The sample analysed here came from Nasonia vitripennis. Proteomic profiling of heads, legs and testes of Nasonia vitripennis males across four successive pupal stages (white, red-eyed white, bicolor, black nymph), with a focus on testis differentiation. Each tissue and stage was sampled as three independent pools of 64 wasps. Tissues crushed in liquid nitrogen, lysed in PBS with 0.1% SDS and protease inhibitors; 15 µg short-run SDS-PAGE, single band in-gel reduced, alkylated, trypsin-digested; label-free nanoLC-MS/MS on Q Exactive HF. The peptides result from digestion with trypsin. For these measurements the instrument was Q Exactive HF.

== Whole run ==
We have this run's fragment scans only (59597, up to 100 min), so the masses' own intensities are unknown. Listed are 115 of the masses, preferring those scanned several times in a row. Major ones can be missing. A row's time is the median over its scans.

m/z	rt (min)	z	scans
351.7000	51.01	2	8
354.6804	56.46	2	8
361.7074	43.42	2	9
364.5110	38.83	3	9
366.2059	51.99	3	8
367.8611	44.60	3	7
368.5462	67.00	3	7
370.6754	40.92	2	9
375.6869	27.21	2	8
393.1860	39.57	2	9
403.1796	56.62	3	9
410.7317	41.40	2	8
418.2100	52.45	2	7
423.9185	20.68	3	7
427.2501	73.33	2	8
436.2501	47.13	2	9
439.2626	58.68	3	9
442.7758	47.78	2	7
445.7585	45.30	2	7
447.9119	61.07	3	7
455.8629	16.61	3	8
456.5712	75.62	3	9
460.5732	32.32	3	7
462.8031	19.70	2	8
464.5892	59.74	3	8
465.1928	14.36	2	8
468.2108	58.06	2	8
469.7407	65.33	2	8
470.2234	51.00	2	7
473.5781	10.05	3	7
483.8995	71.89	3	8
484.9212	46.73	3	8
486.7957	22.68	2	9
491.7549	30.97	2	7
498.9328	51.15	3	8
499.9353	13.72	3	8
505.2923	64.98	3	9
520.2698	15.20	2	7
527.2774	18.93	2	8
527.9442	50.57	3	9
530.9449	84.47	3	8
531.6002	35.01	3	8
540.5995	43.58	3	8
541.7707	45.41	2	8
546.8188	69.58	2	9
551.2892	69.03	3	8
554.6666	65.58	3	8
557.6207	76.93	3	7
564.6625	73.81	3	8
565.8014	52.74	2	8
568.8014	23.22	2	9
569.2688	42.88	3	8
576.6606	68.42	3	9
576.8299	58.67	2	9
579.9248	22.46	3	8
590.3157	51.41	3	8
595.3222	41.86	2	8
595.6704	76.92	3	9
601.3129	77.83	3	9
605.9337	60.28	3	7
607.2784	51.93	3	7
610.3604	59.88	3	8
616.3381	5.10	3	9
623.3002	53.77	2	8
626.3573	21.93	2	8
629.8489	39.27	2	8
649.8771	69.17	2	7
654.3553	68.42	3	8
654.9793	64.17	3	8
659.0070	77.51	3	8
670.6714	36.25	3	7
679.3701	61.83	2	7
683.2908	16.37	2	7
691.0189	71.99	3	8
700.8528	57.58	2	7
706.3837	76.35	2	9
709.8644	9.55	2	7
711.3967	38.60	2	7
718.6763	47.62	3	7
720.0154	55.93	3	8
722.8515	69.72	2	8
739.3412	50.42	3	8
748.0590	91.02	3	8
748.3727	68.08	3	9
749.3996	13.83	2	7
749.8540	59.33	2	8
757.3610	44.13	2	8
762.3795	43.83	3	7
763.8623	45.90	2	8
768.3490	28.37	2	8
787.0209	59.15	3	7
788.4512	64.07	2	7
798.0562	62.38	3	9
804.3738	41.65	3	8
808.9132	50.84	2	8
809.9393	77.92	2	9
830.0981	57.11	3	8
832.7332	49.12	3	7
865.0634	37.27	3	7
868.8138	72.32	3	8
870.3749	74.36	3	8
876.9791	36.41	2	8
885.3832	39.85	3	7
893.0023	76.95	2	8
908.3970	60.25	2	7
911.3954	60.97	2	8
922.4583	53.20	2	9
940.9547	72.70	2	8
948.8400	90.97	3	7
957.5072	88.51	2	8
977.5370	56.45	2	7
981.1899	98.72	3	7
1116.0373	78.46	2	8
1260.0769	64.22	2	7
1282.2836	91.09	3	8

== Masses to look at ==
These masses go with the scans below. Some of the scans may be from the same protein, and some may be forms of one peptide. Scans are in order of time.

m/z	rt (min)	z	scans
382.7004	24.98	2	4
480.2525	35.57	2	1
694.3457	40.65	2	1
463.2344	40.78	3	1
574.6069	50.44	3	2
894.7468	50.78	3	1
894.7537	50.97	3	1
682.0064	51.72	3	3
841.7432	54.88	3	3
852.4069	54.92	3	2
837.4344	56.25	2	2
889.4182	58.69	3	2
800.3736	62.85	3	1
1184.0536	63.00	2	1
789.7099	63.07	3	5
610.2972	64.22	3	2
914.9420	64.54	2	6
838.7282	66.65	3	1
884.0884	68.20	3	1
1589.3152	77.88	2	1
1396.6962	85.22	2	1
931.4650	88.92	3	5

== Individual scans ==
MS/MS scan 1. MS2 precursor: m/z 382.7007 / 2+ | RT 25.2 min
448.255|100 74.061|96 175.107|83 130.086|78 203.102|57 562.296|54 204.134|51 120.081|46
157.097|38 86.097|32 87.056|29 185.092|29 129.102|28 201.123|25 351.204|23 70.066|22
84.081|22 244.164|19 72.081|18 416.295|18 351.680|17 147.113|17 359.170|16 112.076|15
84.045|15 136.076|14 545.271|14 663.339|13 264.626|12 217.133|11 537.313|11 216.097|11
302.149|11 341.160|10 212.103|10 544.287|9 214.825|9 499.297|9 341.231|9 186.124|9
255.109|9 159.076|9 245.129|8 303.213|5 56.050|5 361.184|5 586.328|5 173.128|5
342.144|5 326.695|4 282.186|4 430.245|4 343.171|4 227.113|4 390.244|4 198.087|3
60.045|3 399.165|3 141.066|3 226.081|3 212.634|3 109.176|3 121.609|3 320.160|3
Leading candidate: TTNPFGK
Reliability: 0.99
Lower-ranked matches: none
From: Bleomycin hydrolase (100117484, A0A7M7G134)
Peaks accounted for: y4 (448.255); a1 (74.061); a2 (175.107); y1-NH3 (130.086); b2 (203.102); y5 (562.296); y2 (204.134); immonium F (120.081); immonium N (87.056); b2-H2O (185.092); y1-H2O (129.102); y3 (351.204); immonium P (70.066); immonium K-NH3 (84.081); y1 (147.113); NPF internal (359.170); y5-NH3 (545.271); y6 (663.339); PF-CO internal (217.133); TN internal (216.097); PFG internal (302.149); NP internal (212.103); y2-H2O (186.124); PF internal (245.129); y4-H2O (430.245); TN-H2O internal (198.087)

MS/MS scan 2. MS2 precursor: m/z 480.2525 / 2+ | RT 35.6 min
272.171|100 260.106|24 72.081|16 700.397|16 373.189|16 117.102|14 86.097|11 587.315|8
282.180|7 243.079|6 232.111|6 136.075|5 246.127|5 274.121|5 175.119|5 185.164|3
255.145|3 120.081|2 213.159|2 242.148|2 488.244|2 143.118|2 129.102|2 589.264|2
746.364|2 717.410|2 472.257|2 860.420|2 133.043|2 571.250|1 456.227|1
Leading candidate: VC(+57.02)LVTDPR
Reliability: 0.99
Lower-ranked matches: none
From: Bleomycin hydrolase (100117484, A0A7M7G134)
Peaks accounted for: y2 (272.171); b2 (260.106); immonium V (72.081); y6 (700.397); b3 (373.189); immonium L/I (86.097); y5 (587.315); a2 (232.111); C(+57.02)L-CO internal (246.127); C(+57.02)L internal (274.121); y1 (175.119); LV-CO internal (185.164); y2-NH3 (255.145); LV internal (213.159); y4 (488.244); b4 (472.257); y7 (860.420); immonium C(cam) (133.043)

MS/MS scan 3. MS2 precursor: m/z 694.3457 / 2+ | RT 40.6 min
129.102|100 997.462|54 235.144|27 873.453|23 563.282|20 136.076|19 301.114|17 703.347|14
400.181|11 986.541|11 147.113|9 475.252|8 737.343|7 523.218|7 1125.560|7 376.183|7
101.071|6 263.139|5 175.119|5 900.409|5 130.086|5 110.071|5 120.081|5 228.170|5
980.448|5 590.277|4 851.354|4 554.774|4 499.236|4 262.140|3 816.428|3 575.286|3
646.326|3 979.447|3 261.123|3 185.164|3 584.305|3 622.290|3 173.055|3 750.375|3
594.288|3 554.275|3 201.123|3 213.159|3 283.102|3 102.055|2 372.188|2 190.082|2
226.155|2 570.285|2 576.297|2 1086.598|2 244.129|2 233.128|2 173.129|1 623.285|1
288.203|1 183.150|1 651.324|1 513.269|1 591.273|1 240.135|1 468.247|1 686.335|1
Leading candidate: YVKPYFDVNDK
Reliability: 0.99
Lower-ranked matches: none
From: Bleomycin hydrolase (100117484, A0A7M7G134)
Peaks accounted for: y1-H2O (129.102); y8 (997.462); a2 (235.144); y9++ (563.282); immonium Y (136.076); y1 (147.113); y4 (475.252); y6 (737.343); PYFD internal (523.218); y9 (1125.560); y3 (376.183); b2 (263.139); y7 (900.409); y1-NH3 (130.086); immonium F (120.081); VK internal (228.170); y5 (590.277); b9-H2O++ (554.774); y8++ (499.236); y2 (262.140); y8-H2O (979.447); PY internal (261.123); PYFDV internal (622.290); y9-H2O++ (554.275); KP internal (226.155); y2-H2O (244.129); PY-CO internal (233.128)
Probable second peptide in the scan: DGQVIGIGAGQQSR/2 at m/z 693.36, with b2 (173.055); y1 (175.119); b3 (301.114); b4 (400.181); b5 (513.269); b6 (570.285); y5 (575.286); y6 (646.326); y7 (703.347); y8 (816.428); y9 (873.453); y10 (986.541)

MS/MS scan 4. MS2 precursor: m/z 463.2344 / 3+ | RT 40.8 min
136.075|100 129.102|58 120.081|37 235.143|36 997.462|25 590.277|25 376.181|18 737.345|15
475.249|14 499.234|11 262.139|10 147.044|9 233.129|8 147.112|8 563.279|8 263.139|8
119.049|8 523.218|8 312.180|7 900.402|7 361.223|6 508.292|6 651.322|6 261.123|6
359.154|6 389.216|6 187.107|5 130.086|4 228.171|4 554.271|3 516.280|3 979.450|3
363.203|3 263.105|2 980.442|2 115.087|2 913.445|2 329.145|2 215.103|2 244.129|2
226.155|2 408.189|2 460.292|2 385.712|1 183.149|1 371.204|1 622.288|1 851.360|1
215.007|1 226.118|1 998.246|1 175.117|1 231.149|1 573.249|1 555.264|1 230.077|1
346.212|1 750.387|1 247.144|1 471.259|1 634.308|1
Same neutral mass as scan 3, in a different charge state and at about the same time. Shared peaks include that scan's y3, y4, y5, y6, y7, y8, y8++ and y9++.
Leading candidate: YVKPYFDVNDK
Reliability: 0.99
Lower-ranked matches: none
From: Bleomycin hydrolase (100117484, A0A7M7G134)
Peaks accounted for: immonium Y (136.075); y1-H2O (129.102); immonium F (120.081); a2 (235.143); y8 (997.462); y5 (590.277); y3 (376.181); y6 (737.345); y4 (475.249); y8++ (499.234); y2 (262.139); PY-CO internal (233.129); y1 (147.112); y9++ (563.279); b2 (263.139); PYFD internal (523.218); y7 (900.402); PY internal (261.123); y3-NH3 (359.154); KPY internal (389.216); DV-CO internal (187.107); y1-NH3 (130.086); VK internal (228.171); y9-H2O++ (554.271); y8-H2O (979.450); y8-NH3 (980.442); b7 (913.445); DVN internal (329.145); DV internal (215.103); y2-H2O (244.129); KP internal (226.155); PYF internal (408.189); PYFDV internal (622.288); y5-NH3 (573.249); b9-NH3++ (555.264); ND internal (230.077); b4-NH3 (471.259)

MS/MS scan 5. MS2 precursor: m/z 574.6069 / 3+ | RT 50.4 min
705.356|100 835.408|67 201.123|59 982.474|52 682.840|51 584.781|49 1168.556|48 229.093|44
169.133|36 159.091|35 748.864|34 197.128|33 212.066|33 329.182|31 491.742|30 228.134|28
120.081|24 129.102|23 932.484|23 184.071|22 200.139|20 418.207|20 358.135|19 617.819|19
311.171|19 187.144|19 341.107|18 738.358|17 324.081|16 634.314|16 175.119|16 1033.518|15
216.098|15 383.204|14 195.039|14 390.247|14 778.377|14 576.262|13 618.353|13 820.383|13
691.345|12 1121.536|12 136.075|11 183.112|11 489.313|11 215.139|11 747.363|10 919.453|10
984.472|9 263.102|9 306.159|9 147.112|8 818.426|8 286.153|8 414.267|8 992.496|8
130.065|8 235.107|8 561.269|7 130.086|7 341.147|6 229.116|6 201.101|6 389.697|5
Leading candidate: NNEPVWFGC(+57.02)EVSKR
Reliability: 0.99
Lower-ranked matches: none
From: Bleomycin hydrolase (100117484, A0A7M7G134)
Peaks accounted for: y7 (835.408); EV-CO internal (201.123); y8 (982.474); y11++ (682.840); y9++ (584.781); y9 (1168.556); b2 (229.093); PV-CO internal (169.133); immonium W (159.091); PV internal (197.128); b2-NH3 (212.066); y8++ (491.742); immonium F (120.081); y7++ (418.207); b3 (358.135); b3-NH3 (341.107); y12-H2O++ (738.358); y10++ (634.314); y1 (175.119); PVW internal (383.204); y3 (390.247); y9-NH3++ (576.262); y5 (618.353); y4 (489.313); y12++ (747.363); VW internal (286.153); NEP internal (341.147); EV internal (229.116); y6++ (389.697)

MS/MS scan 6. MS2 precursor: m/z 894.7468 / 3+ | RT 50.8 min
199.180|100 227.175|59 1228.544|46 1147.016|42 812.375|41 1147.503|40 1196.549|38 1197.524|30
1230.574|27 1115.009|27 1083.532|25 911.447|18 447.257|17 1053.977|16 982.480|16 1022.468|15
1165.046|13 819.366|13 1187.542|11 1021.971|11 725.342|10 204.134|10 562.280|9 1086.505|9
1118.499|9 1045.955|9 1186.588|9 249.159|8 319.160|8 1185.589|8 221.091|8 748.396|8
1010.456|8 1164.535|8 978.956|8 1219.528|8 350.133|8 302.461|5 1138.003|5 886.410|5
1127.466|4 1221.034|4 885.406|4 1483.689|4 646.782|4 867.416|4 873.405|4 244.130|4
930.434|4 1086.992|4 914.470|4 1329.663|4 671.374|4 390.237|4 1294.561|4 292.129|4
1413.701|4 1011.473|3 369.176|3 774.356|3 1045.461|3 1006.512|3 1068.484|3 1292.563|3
Leading candidate: LLYGESSM(+15.99)THAM(+15.99)VFTAVSYDKDGK
Reliability: 0.90
Lower-ranked matches: none
From: Bleomycin hydrolase (100117484, A0A7M7G134)
Peaks accounted for: a2 (199.180); b2 (227.175); y22++ (1228.544); y21++ (1147.016); y7 (812.375); y21-CH4SO++ (1115.009); y10 (1083.532); y8 (911.447); b4 (447.257); y19++ (1053.977); y9 (982.480); y19-CH4SO++ iso1 (1022.468); y19-CH4SO++ (1021.971); y6 (725.342); y2 (204.134); y5 (562.280); b20++ (1118.499); y3 (319.160); YG internal (221.091); y18++ (1010.456); y22-H2O++ (1219.528); YGE internal (350.133); y21-H2O++ (1138.003); b16++ (886.410); DK internal (244.130); y12 (1329.663); b3 (390.237); y19-NH3++ (1045.461)

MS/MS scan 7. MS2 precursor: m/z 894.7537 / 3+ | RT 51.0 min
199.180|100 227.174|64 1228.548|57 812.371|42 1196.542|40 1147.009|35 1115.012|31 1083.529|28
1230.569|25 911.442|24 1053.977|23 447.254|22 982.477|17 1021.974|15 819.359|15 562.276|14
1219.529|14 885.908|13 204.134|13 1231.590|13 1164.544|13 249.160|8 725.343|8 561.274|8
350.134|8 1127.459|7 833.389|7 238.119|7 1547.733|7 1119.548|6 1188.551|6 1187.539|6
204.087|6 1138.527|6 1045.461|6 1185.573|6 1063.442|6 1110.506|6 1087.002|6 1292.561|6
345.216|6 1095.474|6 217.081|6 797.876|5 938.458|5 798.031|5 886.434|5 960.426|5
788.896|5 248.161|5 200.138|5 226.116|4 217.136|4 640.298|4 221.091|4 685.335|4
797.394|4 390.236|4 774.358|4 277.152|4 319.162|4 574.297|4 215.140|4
Same precursor as scan 6 and at about the same time. Recurring here: that scan's y6, y7, y8, y9, y10, y19++, y21++ and y22++.
Leading candidate: LLYGESSM(+15.99)THAM(+15.99)VFTAVSYDKDGK
Reliability: 0.99
Lower-ranked matches: none
From: Bleomycin hydrolase (100117484, A0A7M7G134)
Peaks accounted for: a2 (199.180); b2 (227.174); y22++ (1228.548); y7 (812.371); y22-CH4SO++ (1196.542); y21++ (1147.009); y21-CH4SO++ (1115.012); y10 (1083.529); y11 (1230.569); y8 (911.442); y19++ (1053.977); b4 (447.254); y9 (982.477); y19-CH4SO++ (1021.974); y22+++ (819.359); y5 (562.276); y22-H2O++ (1219.529); y2 (204.134); LY-CO internal (249.160); y6 (725.343); YGE internal (350.134); y14 (1547.733); b11-H2O (1188.551); y19-NH3++ (1045.461); ES internal (217.081); YG internal (221.091); b3 (390.236); y14++ (774.358); LY internal (277.152); y3 (319.162)

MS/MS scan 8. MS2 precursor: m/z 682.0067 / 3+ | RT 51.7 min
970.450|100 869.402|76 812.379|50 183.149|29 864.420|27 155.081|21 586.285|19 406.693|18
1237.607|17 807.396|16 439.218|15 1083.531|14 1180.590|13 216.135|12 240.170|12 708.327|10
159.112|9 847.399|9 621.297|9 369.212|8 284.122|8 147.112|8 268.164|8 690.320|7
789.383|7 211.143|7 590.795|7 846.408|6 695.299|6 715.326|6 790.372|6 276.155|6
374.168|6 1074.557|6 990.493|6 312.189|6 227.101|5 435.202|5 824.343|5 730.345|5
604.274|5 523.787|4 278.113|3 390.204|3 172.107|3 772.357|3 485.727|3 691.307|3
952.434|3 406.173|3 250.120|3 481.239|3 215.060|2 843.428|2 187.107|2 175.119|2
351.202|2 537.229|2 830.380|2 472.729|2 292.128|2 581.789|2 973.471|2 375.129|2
Leading candidate: SKNYQSVGPITGPEFYEK
Reliability: 0.99
Lower-ranked matches: none
From: Bleomycin hydrolase (100117484, A0A7M7G134)
Peaks accounted for: y8 (970.450); y7 (869.402); y6 (812.379); PI-CO internal (183.149); b8 (864.420); GP internal (155.081); y4 (586.285); y6++ (406.693); y11 (1237.607); b7 (807.396); y3 (439.218); y9 (1083.531); y10 (1180.590); b2 (216.135); b6 (708.327); SV-CO internal (159.112); b8-NH3 (847.399); b5 (621.297); GPIT internal (369.212); GPE internal (284.122); y1 (147.112); GPI internal (268.164); b6-H2O (690.320); b7-H2O (789.383); PI internal (211.143); y10++ (590.795); b8-H2O (846.408); y5 (715.326); b7-NH3 (790.372); y2 (276.155); PEF internal (374.168); b10 (1074.557); PIT internal (312.189); PE internal (227.101); y7++ (435.202); b5-NH3 (604.274); NY internal (278.113); y8++ (485.727); b6-NH3 (691.307); y8-H2O (952.434); NYQ internal (406.173); NY-CO internal (250.120); b9++ (481.239); SV internal (187.107); PEFY internal (537.229); b9-NH3++ (472.729); YQ internal (292.128); y10-H2O++ (581.789)
Probable second peptide in the scan: DC(+57.02)VFITNPDQR/2 at m/z 682.82, with y1 (175.119); b3 (375.129); y6 (730.345); y7 (843.428); y8 (990.493)

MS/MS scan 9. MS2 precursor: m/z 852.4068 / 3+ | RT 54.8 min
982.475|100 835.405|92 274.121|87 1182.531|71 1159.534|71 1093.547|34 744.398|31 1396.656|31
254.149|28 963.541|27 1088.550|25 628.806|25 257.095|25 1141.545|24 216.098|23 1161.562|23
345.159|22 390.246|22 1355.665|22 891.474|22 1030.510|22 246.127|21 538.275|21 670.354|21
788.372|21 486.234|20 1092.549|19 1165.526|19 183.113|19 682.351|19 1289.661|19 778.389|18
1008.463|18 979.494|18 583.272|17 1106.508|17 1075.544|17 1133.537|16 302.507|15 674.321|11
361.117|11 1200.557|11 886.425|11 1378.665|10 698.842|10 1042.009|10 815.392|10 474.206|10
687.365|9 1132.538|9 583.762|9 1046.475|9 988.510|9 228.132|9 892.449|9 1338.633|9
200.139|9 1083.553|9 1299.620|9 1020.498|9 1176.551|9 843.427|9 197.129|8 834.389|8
Compared with scan 5, this peptide measures about 833.40 Da heavier. Shared peaks include scan 5's y3, y7 and y8.
Leading candidate: LC(+57.02)AESIKNNEPVW(+31.99)FGC(+57.02)EVSKR
Reliability: 0.90
Lower-ranked matches: none
From: Bleomycin hydrolase (100117484, A0A7M7G134)
Peaks accounted for: y8 (982.475); y7 (835.405); b2 (274.121); y9-H2O (1182.531); b10 (1159.534); y11 (1396.656); b11++ (628.806); y19++ (1141.545); b3 (345.159); y3 (390.246); b12 (1355.665); b9 (1030.510); a2 (246.127); KNNE internal (486.234); y6 (778.389); b6 (674.321); C(+57.02)AE internal (361.117); y9 (1200.557); y11-H2O (1378.665); y11++ (698.842); b4 (474.206); y19-H2O++ (1132.538); b12-NH3 (1338.633); y10 (1299.620); PV internal (197.129)

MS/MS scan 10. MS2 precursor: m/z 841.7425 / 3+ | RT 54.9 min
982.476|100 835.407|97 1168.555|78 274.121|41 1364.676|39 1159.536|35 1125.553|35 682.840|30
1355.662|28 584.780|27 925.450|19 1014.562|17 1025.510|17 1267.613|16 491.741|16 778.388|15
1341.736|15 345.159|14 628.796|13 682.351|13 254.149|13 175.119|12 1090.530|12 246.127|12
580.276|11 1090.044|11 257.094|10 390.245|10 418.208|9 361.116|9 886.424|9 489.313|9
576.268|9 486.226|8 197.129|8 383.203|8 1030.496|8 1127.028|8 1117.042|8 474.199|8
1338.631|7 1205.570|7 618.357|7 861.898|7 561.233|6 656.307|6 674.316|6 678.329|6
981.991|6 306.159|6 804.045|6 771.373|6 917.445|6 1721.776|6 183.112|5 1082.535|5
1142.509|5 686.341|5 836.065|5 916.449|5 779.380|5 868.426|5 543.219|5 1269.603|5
Compared with scan 9, this peptide measures about 31.99 Da lighter. Recurring here: that scan's b9, b10, b11++, b12, y3, y6, y7 and y8. Shifted by that mass, divided by the ion's charge: that scan's y9 to 1168.555, y10 to 1267.613, y11 to 1364.676, y11++ to 682.840, y19++ to 1125.553.
Leading candidate: LC(+57.02)AESIKNNEPVWFGC(+57.02)EVSKR
Reliability: 0.99
Lower-ranked matches: none
From: Bleomycin hydrolase (100117484, A0A7M7G134)
Peaks accounted for: y8 (982.476); y7 (835.407); y9 (1168.555); b2 (274.121); y11 (1364.676); b10 (1159.536); y19++ (1125.553); y11++ (682.840); b12 (1355.662); y9++ (584.780); y15++ (925.450); y17++ (1025.510); y10 (1267.613); y8++ (491.741); y6 (778.388); b3 (345.159); b11++ (628.796); y1 (175.119); a2 (246.127); b10++ (580.276); y3 (390.245); y7++ (418.208); C(+57.02)AE internal (361.116); y4 (489.313); y9-NH3++ (576.268); KNNE internal (486.226); PV internal (197.129); b9 (1030.496); y19-NH3++ (1117.042); b4 (474.199); b12-NH3 (1338.631); y20++ (1205.570); y5 (618.357); b5 (561.233); b6-H2O (656.307); b6 (674.316); b12++ (678.329); y16++ (981.991); y20+++ (804.045); b13++ (771.373); b8 iso1 (917.445); b10-NH3 (1142.509); precursor-NH3+++ (836.065); b8 (916.449); b5-H2O (543.219)

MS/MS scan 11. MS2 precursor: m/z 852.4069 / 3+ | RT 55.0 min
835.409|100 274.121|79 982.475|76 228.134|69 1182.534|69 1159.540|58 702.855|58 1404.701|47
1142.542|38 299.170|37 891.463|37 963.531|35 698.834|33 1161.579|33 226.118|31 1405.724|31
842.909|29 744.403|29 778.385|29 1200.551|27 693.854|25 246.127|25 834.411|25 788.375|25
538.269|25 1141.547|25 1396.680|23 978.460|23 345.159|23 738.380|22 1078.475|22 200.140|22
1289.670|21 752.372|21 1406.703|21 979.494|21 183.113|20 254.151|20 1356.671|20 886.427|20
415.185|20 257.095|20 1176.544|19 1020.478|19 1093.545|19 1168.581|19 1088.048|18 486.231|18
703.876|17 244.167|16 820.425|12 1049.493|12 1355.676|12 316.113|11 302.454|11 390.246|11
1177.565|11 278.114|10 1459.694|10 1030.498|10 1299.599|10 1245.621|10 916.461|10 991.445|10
The same precursor as scan 9 and at about the same time. Recurring here: that scan's y6, y7, y8, y9, y10, y11, y11++ and y19++.
Leading candidate: LC(+57.02)AESIKNNEPVW(+31.99)FGC(+57.02)EVSKR
Reliability: 0.90
Lower-ranked matches: none
From: Bleomycin hydrolase (100117484, A0A7M7G134)
Peaks accounted for: y7 (835.409); b2 (274.121); y8 (982.475); y9-H2O (1182.534); b10 (1159.540); y11++ (698.834); y6 (778.385); y9 (1200.551); a2 (246.127); y19++ (1141.547); y11 (1396.680); b3 (345.159); KNNE internal (486.231); b12 (1355.676); y3 (390.246); b9 (1030.498); y10 (1299.599); b8 (916.461)

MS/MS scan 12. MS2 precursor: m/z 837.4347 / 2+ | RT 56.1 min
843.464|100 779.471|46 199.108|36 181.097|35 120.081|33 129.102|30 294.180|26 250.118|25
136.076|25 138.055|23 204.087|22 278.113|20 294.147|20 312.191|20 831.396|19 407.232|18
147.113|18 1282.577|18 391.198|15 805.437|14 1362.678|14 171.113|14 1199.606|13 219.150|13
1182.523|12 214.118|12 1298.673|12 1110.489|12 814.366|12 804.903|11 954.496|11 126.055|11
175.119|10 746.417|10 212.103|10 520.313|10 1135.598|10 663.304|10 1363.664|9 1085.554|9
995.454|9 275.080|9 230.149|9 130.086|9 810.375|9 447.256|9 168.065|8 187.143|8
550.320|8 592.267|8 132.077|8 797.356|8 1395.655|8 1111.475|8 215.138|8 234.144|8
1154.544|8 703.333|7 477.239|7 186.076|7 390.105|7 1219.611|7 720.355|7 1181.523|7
Leading candidate: PTIYNNQPPELLM(+15.99)K
Reliability: 0.99
Lower-ranked matches: none
From: Bleomycin hydrolase (100117484, A0A7M7G134)
Peaks accounted for: y7 (843.464); b2 (199.108); b2-H2O (181.097); y1-H2O (129.102); b3-H2O (294.180); YN-CO internal (250.118); immonium Y (136.076); YN internal (278.113); y2 (294.147); b3 (312.191); b7 (831.396); y3 (407.232); y1 (147.113); IYN internal (391.198); y11 (1362.678); a2 (171.113); y10 (1199.606); y11-CH4SO (1298.673); b7-NH3 (814.366); y8-NH3 (954.496); y6 (746.417); y4 (520.313); b12-NH3 (1363.664); y9 (1085.554); y2-CH4SO (230.149); y1-NH3 (130.086); TI-CO internal (187.143); PPELL internal (550.320); TI internal (215.138); b10 (1154.544); b6 (703.333)

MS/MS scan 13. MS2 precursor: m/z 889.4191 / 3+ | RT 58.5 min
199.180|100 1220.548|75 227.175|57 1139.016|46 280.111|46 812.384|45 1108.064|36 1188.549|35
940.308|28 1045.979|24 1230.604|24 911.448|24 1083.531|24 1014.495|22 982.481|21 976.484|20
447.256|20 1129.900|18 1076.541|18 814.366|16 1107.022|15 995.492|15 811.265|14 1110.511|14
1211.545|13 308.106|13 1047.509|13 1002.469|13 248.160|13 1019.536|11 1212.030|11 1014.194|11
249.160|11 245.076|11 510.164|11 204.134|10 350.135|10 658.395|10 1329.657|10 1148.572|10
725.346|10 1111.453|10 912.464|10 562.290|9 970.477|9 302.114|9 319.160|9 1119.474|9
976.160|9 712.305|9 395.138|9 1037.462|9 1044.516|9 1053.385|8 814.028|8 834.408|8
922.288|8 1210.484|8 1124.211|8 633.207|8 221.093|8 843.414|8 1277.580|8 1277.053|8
Compared with scan 6, this peptide measures about 15.98 Da lighter. The peaks in common include that scan's y3, y5, y6, y7, y8, y9, y10 and y12. Shifted by that mass, divided by the ion's charge: scan 6's b20++ to 1110.511, y18++ to 1002.469, y19++ to 1045.979, y21++ to 1139.016, y22++ to 1220.548.
Leading candidate: LLYGESSMTHAM(+15.99)VFTAVSYDKDGK
Reliability: 0.60
Lower-ranked matches: LLYGESSM(+15.99)THAMVFTAVSYDKDGK [0.40]
Localization is not certain.
From: Bleomycin hydrolase (100117484, A0A7M7G134)
Peaks accounted for (best match): a2 (199.180); y22++ (1220.548); b2 (227.175); y21++ (1139.016); y7 (812.384); y22-CH4SO++ (1188.549); y19++ (1045.979); y11 (1230.604); y8 (911.448); y10 (1083.531); y9 (982.481); b4 (447.256); y22+++ iso1 (814.366); b20++ (1110.511); y22-H2O++ (1211.545); y18++ (1002.469); y22-NH3++ (1212.030); y2 (204.134); YGE internal (350.135); y12 (1329.657); y6 (725.346); y5 (562.290); y3 (319.160); y19-NH3++ (1037.462); y22+++ (814.028); YG internal (221.093)

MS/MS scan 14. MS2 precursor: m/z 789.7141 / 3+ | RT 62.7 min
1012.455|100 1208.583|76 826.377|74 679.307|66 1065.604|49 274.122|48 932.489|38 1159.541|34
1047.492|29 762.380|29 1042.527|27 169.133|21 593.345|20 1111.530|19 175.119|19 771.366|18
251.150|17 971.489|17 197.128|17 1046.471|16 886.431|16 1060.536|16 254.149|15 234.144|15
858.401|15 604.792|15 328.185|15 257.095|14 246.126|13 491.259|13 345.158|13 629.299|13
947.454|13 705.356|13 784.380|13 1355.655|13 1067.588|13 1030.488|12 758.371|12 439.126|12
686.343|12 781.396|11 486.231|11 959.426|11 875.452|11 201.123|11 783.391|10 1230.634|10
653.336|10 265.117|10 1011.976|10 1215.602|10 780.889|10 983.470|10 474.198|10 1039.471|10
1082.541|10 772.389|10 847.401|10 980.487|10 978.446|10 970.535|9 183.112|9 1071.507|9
Compared with scan 10, this peptide measures about 156.09 Da lighter. Shared peaks include that scan's b2, b3, b4, b9, b10, b12 and b13++. Moved by the same mass: that scan's y7 to 679.307 (y6 here), y8 to 826.377 (y7 here), y9 to 1012.455 (y8 here), y10 to 1111.530 (y9 here), y11 to 1208.583 (y10 here).
Leading candidate: LC(+57.02)AESIKNNEPVWFGC(+57.02)EVSK
Reliability: 0.90
Lower-ranked matches: none
From: Bleomycin hydrolase (100117484, A0A7M7G134)
Peaks accounted for: y8 (1012.455); y10 (1208.583); y7 (826.377); y6 (679.307); b2 (274.122); b10 (1159.541); y18++ (1047.492); b13-H2O++ (762.380); PV-CO internal (169.133); y9 (1111.530); b13++ (771.366); PV internal (197.128); y2 (234.144); y10++ (604.792); a2 (246.126); b3 (345.158); y16++ (947.454); b12 (1355.655); b9 (1030.488); KNNE internal (486.231); SI internal (201.123); y17++ (1011.976); b4 (474.198); y14++ (847.401); SI-H2O internal (183.112)

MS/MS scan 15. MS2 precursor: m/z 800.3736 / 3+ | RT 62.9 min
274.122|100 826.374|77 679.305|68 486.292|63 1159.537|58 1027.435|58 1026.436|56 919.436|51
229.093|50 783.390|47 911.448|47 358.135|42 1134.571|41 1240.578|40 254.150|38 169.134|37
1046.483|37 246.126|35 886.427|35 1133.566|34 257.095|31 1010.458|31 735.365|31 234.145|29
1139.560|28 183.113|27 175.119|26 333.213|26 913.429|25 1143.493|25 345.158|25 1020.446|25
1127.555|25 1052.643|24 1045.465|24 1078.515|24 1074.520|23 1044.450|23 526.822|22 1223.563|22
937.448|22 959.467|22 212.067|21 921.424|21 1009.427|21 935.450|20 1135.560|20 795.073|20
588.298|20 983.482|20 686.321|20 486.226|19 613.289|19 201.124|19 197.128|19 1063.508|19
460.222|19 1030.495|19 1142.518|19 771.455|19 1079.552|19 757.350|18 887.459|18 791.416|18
Relative to scan 14, this peptide measures about 31.98 Da heavier. Recurring here: scan 14's b2, b3, b9, b10, y2, y6 and y7. Shifted by that mass: scan 14's y8 to 1044.450, y10 to 1240.578.
Leading candidate: LC(+57.02)AESIKNNEPVW(+31.99)FGC(+57.02)EVSK
Reliability: 0.90
Lower-ranked matches: none
From: Bleomycin hydrolase (100117484, A0A7M7G134)
Peaks accounted for: b2 (274.122); y7 (826.374); y6 (679.305); b10 (1159.537); y8-H2O iso1 (1027.435); y8-H2O (1026.436); NNE internal (358.135); y10 (1240.578); a2 (246.126); y2 (234.145); y3 (333.213); b3 (345.158); y8 (1044.450); KNNE internal (486.226); y18++ (1063.508); b9 (1030.495); b10-NH3 (1142.518)

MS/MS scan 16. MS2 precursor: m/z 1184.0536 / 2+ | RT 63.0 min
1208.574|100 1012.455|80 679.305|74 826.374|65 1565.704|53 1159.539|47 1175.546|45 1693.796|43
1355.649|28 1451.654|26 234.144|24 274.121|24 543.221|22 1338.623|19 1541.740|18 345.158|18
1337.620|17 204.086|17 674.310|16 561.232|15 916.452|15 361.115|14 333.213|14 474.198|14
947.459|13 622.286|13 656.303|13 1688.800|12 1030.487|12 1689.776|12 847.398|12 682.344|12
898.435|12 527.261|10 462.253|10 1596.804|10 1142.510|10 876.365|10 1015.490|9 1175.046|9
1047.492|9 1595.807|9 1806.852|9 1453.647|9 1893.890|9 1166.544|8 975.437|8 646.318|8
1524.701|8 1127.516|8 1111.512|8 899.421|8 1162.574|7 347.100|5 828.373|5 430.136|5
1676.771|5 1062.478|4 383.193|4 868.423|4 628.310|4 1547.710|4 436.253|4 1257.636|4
Same neutral mass as scan 14, in a different charge state and at about the same time. Recurring here: that scan's y6, y7, y8, y9, y10, y14++, y16++ and y18++.
Leading candidate: LC(+57.02)AESIKNNEPVWFGC(+57.02)EVSK
Reliability: 0.99
Lower-ranked matches: none
From: Bleomycin hydrolase (100117484, A0A7M7G134)
Peaks accounted for: y10 (1208.574); y8 (1012.455); y6 (679.305); y7 (826.374); y13 (1565.704); b10 (1159.539); precursor-NH3++ (1175.546); y14 (1693.796); b12 (1355.649); y12 (1451.654); y2 (234.144); b2 (274.121); b5-H2O (543.221); b12-NH3 (1338.623); b13 (1541.740); b3 (345.158); y11 (1337.620); b6 (674.310); b5 (561.232); b8 (916.452); C(+57.02)AE internal (361.115); y3 (333.213); b4 (474.198); y16++ (947.459); y5 (622.286); b6-H2O (656.303); b14 (1688.800); b9 (1030.487); y14++ (847.398); b8-H2O (898.435); y4 (462.253); b10-NH3 (1142.510); precursor-H2O++ (1175.046); y18++ (1047.492); y15 (1806.852); y16 (1893.890); a6 (646.318); b13-NH3 (1524.701); y19++ (1127.516); y9 (1111.512); b8-NH3 (899.421); GC(+57.02)E internal (347.100); y14-NH3 (1676.771); y13-H2O (1547.710)

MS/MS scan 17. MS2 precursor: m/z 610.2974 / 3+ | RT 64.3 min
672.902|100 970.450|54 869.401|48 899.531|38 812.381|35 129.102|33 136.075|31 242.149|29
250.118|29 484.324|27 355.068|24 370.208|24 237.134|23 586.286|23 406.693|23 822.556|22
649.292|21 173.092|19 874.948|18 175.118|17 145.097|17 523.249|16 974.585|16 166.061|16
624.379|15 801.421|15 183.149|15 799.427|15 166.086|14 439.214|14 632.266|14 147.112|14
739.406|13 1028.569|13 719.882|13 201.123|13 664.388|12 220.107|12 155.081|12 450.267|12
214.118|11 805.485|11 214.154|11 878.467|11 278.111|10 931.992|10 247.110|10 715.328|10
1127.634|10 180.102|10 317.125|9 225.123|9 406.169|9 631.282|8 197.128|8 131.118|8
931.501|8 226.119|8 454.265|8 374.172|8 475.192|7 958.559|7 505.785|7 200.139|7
Compared with scan 8, the neutral mass is about 215.13 Da lighter. Shared peaks include scan 8's y1, y3, y4, y5, y6, y6++, y7 and y8. Shifted by that mass: scan 8's b5 to 406.169 (b3 here), b8 to 649.292 (b6 here).
Leading candidate: NYQSVGPITGPEFYEK
Reliability: 0.99
Lower-ranked matches: none
From: Bleomycin hydrolase (100117484, A0A7M7G134)
Peaks accounted for: y8 (970.450); y7 (869.401); y6 (812.381); y1-H2O (129.102); immonium Y (136.075); a2 (250.118); y4 (586.286); y6++ (406.693); b6 (649.292); y3 (439.214); b6-NH3 (632.266); y1 (147.112); b2 (278.111); y5 (715.328); b3 (406.169); b6-H2O (631.282); PEF internal (374.172); b4-H2O (475.192)

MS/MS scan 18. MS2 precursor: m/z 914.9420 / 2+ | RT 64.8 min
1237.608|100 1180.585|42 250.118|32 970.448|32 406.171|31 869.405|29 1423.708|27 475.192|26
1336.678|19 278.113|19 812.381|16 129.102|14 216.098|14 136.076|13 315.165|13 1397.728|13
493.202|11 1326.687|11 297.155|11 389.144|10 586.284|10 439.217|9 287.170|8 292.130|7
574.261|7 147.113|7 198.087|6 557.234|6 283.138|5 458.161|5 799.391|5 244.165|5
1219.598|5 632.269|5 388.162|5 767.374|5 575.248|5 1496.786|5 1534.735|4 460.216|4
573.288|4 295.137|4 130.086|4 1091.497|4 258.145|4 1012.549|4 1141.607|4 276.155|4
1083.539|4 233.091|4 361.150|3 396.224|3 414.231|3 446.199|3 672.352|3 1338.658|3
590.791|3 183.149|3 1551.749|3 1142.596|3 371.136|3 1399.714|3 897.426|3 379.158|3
The same neutral mass as scan 17, in a different charge state. The peaks in common include that scan's b2, b3, y1, y3, y4, y6, y7 and y8.
Leading candidate: NYQSVGPITGPEFYEK
Reliability: 0.99
Lower-ranked matches: none
From: Bleomycin hydrolase (100117484, A0A7M7G134)
Peaks accounted for: y11 (1237.608); y10 (1180.585); a2 (250.118); y8 (970.448); b3 (406.171); y7 (869.405); y13 (1423.708); b4-H2O (475.192); y12 (1336.678); b2 (278.113); y6 (812.381); y1-H2O (129.102); QS internal (216.098); immonium Y (136.076); QSV internal (315.165); b4 (493.202); QSV-H2O internal (297.155); b3-NH3 (389.144); y4 (586.284); y3 (439.217); YQ internal (292.130); b5-H2O (574.261); y1 (147.113); QS-H2O internal (198.087); y11-H2O (1219.598); b6-NH3 (632.269); b3-H2O (388.162); y14-H2O++ (767.374); b5-NH3 (575.248); y14-NH3 (1534.735); y1-NH3 (130.086); y2-H2O (258.145); y2 (276.155); y9 (1083.539); YQS-H2O internal (361.150); y10++ (590.791); YQS internal (379.158)

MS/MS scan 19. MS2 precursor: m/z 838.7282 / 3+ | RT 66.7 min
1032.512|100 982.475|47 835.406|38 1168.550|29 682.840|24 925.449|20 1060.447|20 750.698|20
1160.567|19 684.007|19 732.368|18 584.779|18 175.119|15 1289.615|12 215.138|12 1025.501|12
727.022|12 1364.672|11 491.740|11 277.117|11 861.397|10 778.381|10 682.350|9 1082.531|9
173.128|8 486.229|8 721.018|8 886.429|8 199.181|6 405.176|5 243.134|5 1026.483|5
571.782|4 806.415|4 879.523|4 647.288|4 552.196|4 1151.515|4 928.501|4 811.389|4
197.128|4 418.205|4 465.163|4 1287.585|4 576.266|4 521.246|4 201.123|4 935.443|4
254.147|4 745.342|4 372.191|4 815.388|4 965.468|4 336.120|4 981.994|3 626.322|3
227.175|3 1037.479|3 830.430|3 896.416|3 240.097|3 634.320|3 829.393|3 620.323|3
Against scan 10, the neutral mass is about 9.04 Da lighter. The peaks in common include that scan's y8++, y9, y9++, y11, y11++, y15++, y16++ and y17++. Moved by the same mass: that scan's b3 to 336.120, b4 to 465.163, b5 to 552.196.
Leading candidate: LC(+47.98)AESIKNNEPVWFGC(+57.02)EVSKR
Reliability: 0.85
Lower-ranked matches: none
From: Bleomycin hydrolase (100117484, A0A7M7G134)
Peaks accounted for: y8 (982.475); y7 (835.406); y9 (1168.550); y11++ (682.840); y15++ (925.449); y19+++ (750.698); y9++ (584.779); y1 (175.119); y17++ (1025.501); y18+++ (727.022); y11 (1364.672); y8++ (491.740); y14++ (861.397); y6 (778.381); SI-CO internal (173.128); KNNE internal (486.229); b5 (552.196); y9-NH3 (1151.515); PV internal (197.128); y7++ (418.205); b4 (465.163); y9-NH3++ (576.266); SI internal (201.123); b3 (336.120); y16++ (981.994); y10++ (634.320)

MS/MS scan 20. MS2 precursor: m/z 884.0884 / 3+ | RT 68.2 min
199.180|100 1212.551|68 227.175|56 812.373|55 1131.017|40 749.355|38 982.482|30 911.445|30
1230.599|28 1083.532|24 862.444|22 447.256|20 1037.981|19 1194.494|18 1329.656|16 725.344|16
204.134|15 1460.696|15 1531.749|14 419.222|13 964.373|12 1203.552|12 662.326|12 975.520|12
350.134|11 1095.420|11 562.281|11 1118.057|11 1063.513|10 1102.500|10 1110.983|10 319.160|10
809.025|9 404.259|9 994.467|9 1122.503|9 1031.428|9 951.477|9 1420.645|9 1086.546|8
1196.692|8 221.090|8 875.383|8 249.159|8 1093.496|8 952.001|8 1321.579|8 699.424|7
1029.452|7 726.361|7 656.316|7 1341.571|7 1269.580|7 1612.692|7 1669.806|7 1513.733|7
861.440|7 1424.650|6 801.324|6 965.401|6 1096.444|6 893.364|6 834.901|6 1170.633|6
Against scan 6, this peptide measures about 31.98 Da lighter. The peaks in common include that scan's y3, y5, y6, y7, y8, y9, y10 and y12. Moved by the same mass, divided by the ion's charge: scan 6's b20++ to 1102.500, y18++ to 994.467, y19++ to 1037.981, y21++ to 1131.017, y22++ to 1212.551.
Leading candidate: LLYGESSMTHAMVFTAVSYDKDGK
Reliability: 0.99
Lower-ranked matches: none
From: Bleomycin hydrolase (100117484, A0A7M7G134)
Peaks accounted for: a2 (199.180); y22++ (1212.551); b2 (227.175); y7 (812.373); y21++ (1131.017); y9 (982.482); y8 (911.445); y11 (1230.599); y10 (1083.532); b4 (447.256); y19++ (1037.981); y12 (1329.656); y6 (725.344); y2 (204.134); y13 (1460.696); y14 (1531.749); y22-H2O++ (1203.552); YGE internal (350.134); y5 (562.281); b20++ (1102.500); y3 (319.160); y18++ (994.467); y21-NH3++ (1122.503); b13 (1420.645); YG internal (221.090); b20-H2O++ (1093.496); b12 (1321.579); y19-NH3++ (1029.452); y14-H2O (1513.733); b15++ (834.901)

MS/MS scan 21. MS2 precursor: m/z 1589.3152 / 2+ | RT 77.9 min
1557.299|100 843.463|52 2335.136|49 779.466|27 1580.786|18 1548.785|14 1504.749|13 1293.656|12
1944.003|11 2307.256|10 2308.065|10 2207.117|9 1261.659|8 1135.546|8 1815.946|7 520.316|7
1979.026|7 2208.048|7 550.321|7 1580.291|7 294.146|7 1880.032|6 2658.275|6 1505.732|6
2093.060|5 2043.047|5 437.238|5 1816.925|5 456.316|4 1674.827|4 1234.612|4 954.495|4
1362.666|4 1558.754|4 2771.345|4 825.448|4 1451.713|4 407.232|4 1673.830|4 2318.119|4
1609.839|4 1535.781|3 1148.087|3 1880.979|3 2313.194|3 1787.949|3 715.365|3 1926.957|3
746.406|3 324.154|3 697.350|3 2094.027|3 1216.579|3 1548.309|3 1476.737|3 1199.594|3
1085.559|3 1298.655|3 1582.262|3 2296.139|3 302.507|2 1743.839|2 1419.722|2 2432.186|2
Against scan 12, the neutral mass is about 1503.76 Da heavier. Recurring here: scan 12's y2, y3, y4, y6, y7, y9, y10 and y11. Moved by the same mass: that scan's b3 to 1815.946 (b17 here), b6 to 2207.117 (b20 here), b7 to 2335.136 (b21 here), b10 to 2658.275 (b24 here).
Leading candidate: IYTVDC(+57.02)LGNVVGGRPTIYNNQPPELLM(+15.99)K
Reliability: 0.99
Lower-ranked matches: none
From: Bleomycin hydrolase (100117484, A0A7M7G134)
Peaks accounted for: precursor-CH4SO++ (1557.299); y7 (843.463); b21 (2335.136); y7-CH4SO (779.466); precursor-NH3++ (1580.786); b14 (1504.749); y23++ (1293.656); y17 (1944.003); b20 (2207.117); y23-CH4SO++ (1261.659); b10 (1135.546); b17 (1815.946); y4 (520.316); b18 (1979.026); PPELL internal (550.321); precursor-H2O++ (1580.291); y2 (294.146); b24 (2658.275); b19 (2093.060); y18 (2043.047); PPEL internal (437.238); y4-CH4SO (456.316); y14 iso1 (1674.827); b11 (1234.612); y8-NH3 (954.495); y11 (1362.666); b25 (2771.345); y7-H2O (825.448); y3 (407.232); y14 (1673.830); b21-NH3 (2318.119); y21-H2O++ (1148.087); y21 (2313.194); a17 (1787.949); y17-NH3 (1926.957); y6 (746.406); PPE internal (324.154); y10 (1199.594); y9 (1085.559); y21-NH3 (2296.139); b22 (2432.186)

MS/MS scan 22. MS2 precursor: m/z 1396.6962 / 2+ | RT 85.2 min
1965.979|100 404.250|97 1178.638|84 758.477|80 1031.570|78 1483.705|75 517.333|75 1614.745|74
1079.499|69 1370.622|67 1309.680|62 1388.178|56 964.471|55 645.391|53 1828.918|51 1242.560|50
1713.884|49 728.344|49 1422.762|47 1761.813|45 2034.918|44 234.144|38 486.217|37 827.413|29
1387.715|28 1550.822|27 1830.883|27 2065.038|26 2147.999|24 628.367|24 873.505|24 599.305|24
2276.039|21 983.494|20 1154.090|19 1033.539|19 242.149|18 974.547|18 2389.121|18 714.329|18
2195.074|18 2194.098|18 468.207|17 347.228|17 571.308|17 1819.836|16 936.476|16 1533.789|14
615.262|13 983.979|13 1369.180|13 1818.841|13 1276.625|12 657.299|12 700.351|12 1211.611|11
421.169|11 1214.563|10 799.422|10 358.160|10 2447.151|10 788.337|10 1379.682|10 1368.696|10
Leading candidate: AGIEDIEVHDYQLMFGTDIQLGLSK
Reliability: 0.99
Lower-ranked matches: none
From: Bleomycin hydrolase (100117484, A0A7M7G134)
Peaks accounted for: y17 (1965.979); y4 (404.250); y11 (1178.638); y7 (758.477); y10 (1031.570); b13 (1483.705); y5 (517.333); b14 (1614.745); b10 (1079.499); b12 (1370.622); y12 (1309.680); precursor-NH3++ (1388.178); b9 (964.471); y6 (645.391); y16 (1828.918); b11 (1242.560); y15 (1713.884); b7 (728.344); y13 (1422.762); b15 (1761.813); b18 (2034.918); y2 (234.144); b5 (486.217); b8 (827.413); y14 (1550.822); y18 (2065.038); b19 (2147.999); y6-NH3 (628.367); y8 (873.505); b6 (599.305); b20 (2276.039); y17++ (983.494); y20++ (1154.090); b3 (242.149); y9 (974.547); b21 (2389.121); y19 (2194.098); b5-H2O (468.207); y3 (347.228); a6 (571.308); b16 iso1 (1819.836); a9 (936.476); y14-NH3 (1533.789); b16 (1818.841); a7 (700.351); FGTD internal (421.169); a11 (1214.563); a8 (799.422); IED internal (358.160)

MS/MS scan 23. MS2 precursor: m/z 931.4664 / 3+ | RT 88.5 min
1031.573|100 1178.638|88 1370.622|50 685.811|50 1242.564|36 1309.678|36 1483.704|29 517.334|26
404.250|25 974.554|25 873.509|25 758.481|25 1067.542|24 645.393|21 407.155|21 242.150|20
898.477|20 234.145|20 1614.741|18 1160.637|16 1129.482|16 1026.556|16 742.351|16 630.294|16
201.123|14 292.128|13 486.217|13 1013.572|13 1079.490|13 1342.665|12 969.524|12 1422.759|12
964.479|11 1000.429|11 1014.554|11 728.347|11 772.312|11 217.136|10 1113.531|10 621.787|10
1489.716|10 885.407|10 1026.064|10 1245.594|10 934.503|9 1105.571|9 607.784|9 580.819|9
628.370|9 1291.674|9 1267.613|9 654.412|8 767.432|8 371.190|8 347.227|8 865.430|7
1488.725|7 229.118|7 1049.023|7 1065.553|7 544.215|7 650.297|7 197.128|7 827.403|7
Same neutral mass as scan 22, at another charge, but 3 min later. The peaks in common include scan 22's y6, y7, y8, y9, y10, y11, y12 and y13.
Leading candidate: AGIEDIEVHDYQLMFGTDIQLGLSK
Reliability: 0.99
Lower-ranked matches: none
From: Bleomycin hydrolase (100117484, A0A7M7G134)
Peaks accounted for: y10 (1031.573); y11 (1178.638); b12 (1370.622); b12++ (685.811); b11 (1242.564); y12 (1309.678); b13 (1483.704); y5 (517.334); y4 (404.250); y9 (974.554); y8 (873.509); y7 (758.481); y6 (645.393); DYQ internal (407.155); b3 (242.150); y2 (234.145); b14 (1614.741); y11-H2O (1160.637); b13++ (742.351); LS internal (201.123); YQ internal (292.128); b5 (486.217); y10-H2O (1013.572); b10 (1079.490); y13 (1422.759); b9 (964.479); y10-NH3 (1014.554); b7 (728.347); b11++ (621.787); y11-H2O++ (580.819); y6-NH3 (628.370); y12-H2O (1291.674); y22-NH3++ (1267.613); b4 (371.190); y3 (347.227); DI internal (229.118); HDYQ internal (544.215); b8 (827.403)

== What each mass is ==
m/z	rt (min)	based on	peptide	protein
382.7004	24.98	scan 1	TTNPFGK	Bleomycin hydrolase (A0A7M7G134)
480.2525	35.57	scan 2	VC(+57.02)LVTDPR	Bleomycin hydrolase (A0A7M7G134)
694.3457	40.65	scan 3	YVKPYFDVNDK	Bleomycin hydrolase (A0A7M7G134)
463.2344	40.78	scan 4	YVKPYFDVNDK	Bleomycin hydrolase (A0A7M7G134)
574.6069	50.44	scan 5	NNEPVWFGC(+57.02)EVSKR	Bleomycin hydrolase (A0A7M7G134)
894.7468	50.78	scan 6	LLYGESSM(+15.99)THAM(+15.99)VFTAVSYDKDGK	Bleomycin hydrolase (A0A7M7G134)
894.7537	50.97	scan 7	LLYGESSM(+15.99)THAM(+15.99)VFTAVSYDKDGK	Bleomycin hydrolase (A0A7M7G134)
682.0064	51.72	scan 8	SKNYQSVGPITGPEFYEK	Bleomycin hydrolase (A0A7M7G134)
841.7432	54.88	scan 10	LC(+57.02)AESIKNNEPVWFGC(+57.02)EVSKR	Bleomycin hydrolase (A0A7M7G134)
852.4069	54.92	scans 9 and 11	LC(+57.02)AESIKNNEPVW(+31.99)FGC(+57.02)EVSKR	Bleomycin hydrolase (A0A7M7G134)
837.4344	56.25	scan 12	PTIYNNQPPELLM(+15.99)K	Bleomycin hydrolase (A0A7M7G134)
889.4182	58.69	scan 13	LLYGESSMTHAM(+15.99)VFTAVSYDKDGK (site uncertain)	Bleomycin hydrolase (A0A7M7G134)
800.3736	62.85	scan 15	LC(+57.02)AESIKNNEPVW(+31.99)FGC(+57.02)EVSK	Bleomycin hydrolase (A0A7M7G134)
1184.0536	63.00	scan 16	LC(+57.02)AESIKNNEPVWFGC(+57.02)EVSK	Bleomycin hydrolase (A0A7M7G134)
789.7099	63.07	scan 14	LC(+57.02)AESIKNNEPVWFGC(+57.02)EVSK	Bleomycin hydrolase (A0A7M7G134)
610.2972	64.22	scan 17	NYQSVGPITGPEFYEK	Bleomycin hydrolase (A0A7M7G134)
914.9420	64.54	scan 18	NYQSVGPITGPEFYEK	Bleomycin hydrolase (A0A7M7G134)
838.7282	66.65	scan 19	LC(+47.98)AESIKNNEPVWFGC(+57.02)EVSKR	Bleomycin hydrolase (A0A7M7G134)
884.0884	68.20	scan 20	LLYGESSMTHAMVFTAVSYDKDGK	Bleomycin hydrolase (A0A7M7G134)
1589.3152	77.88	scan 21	IYTVDC(+57.02)LGNVVGGRPTIYNNQPPELLM(+15.99)K	Bleomycin hydrolase (A0A7M7G134)
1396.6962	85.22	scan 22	AGIEDIEVHDYQLMFGTDIQLGLSK	Bleomycin hydrolase (A0A7M7G134)
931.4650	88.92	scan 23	AGIEDIEVHDYQLMFGTDIQLGLSK	Bleomycin hydrolase (A0A7M7G134)

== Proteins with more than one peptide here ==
- Scans 1, 2, 3, 4, 5, 6, 7, 8, 9, 10, 11, 12, 13, 14, 15, 16, 17, 18, 19, 20, 21, 22 and 23: 12 peptides of Bleomycin hydrolase (100117484, A0A7M7G134). These scans cover residues 241-333, 338-362 and 366-389 of its 456 residues.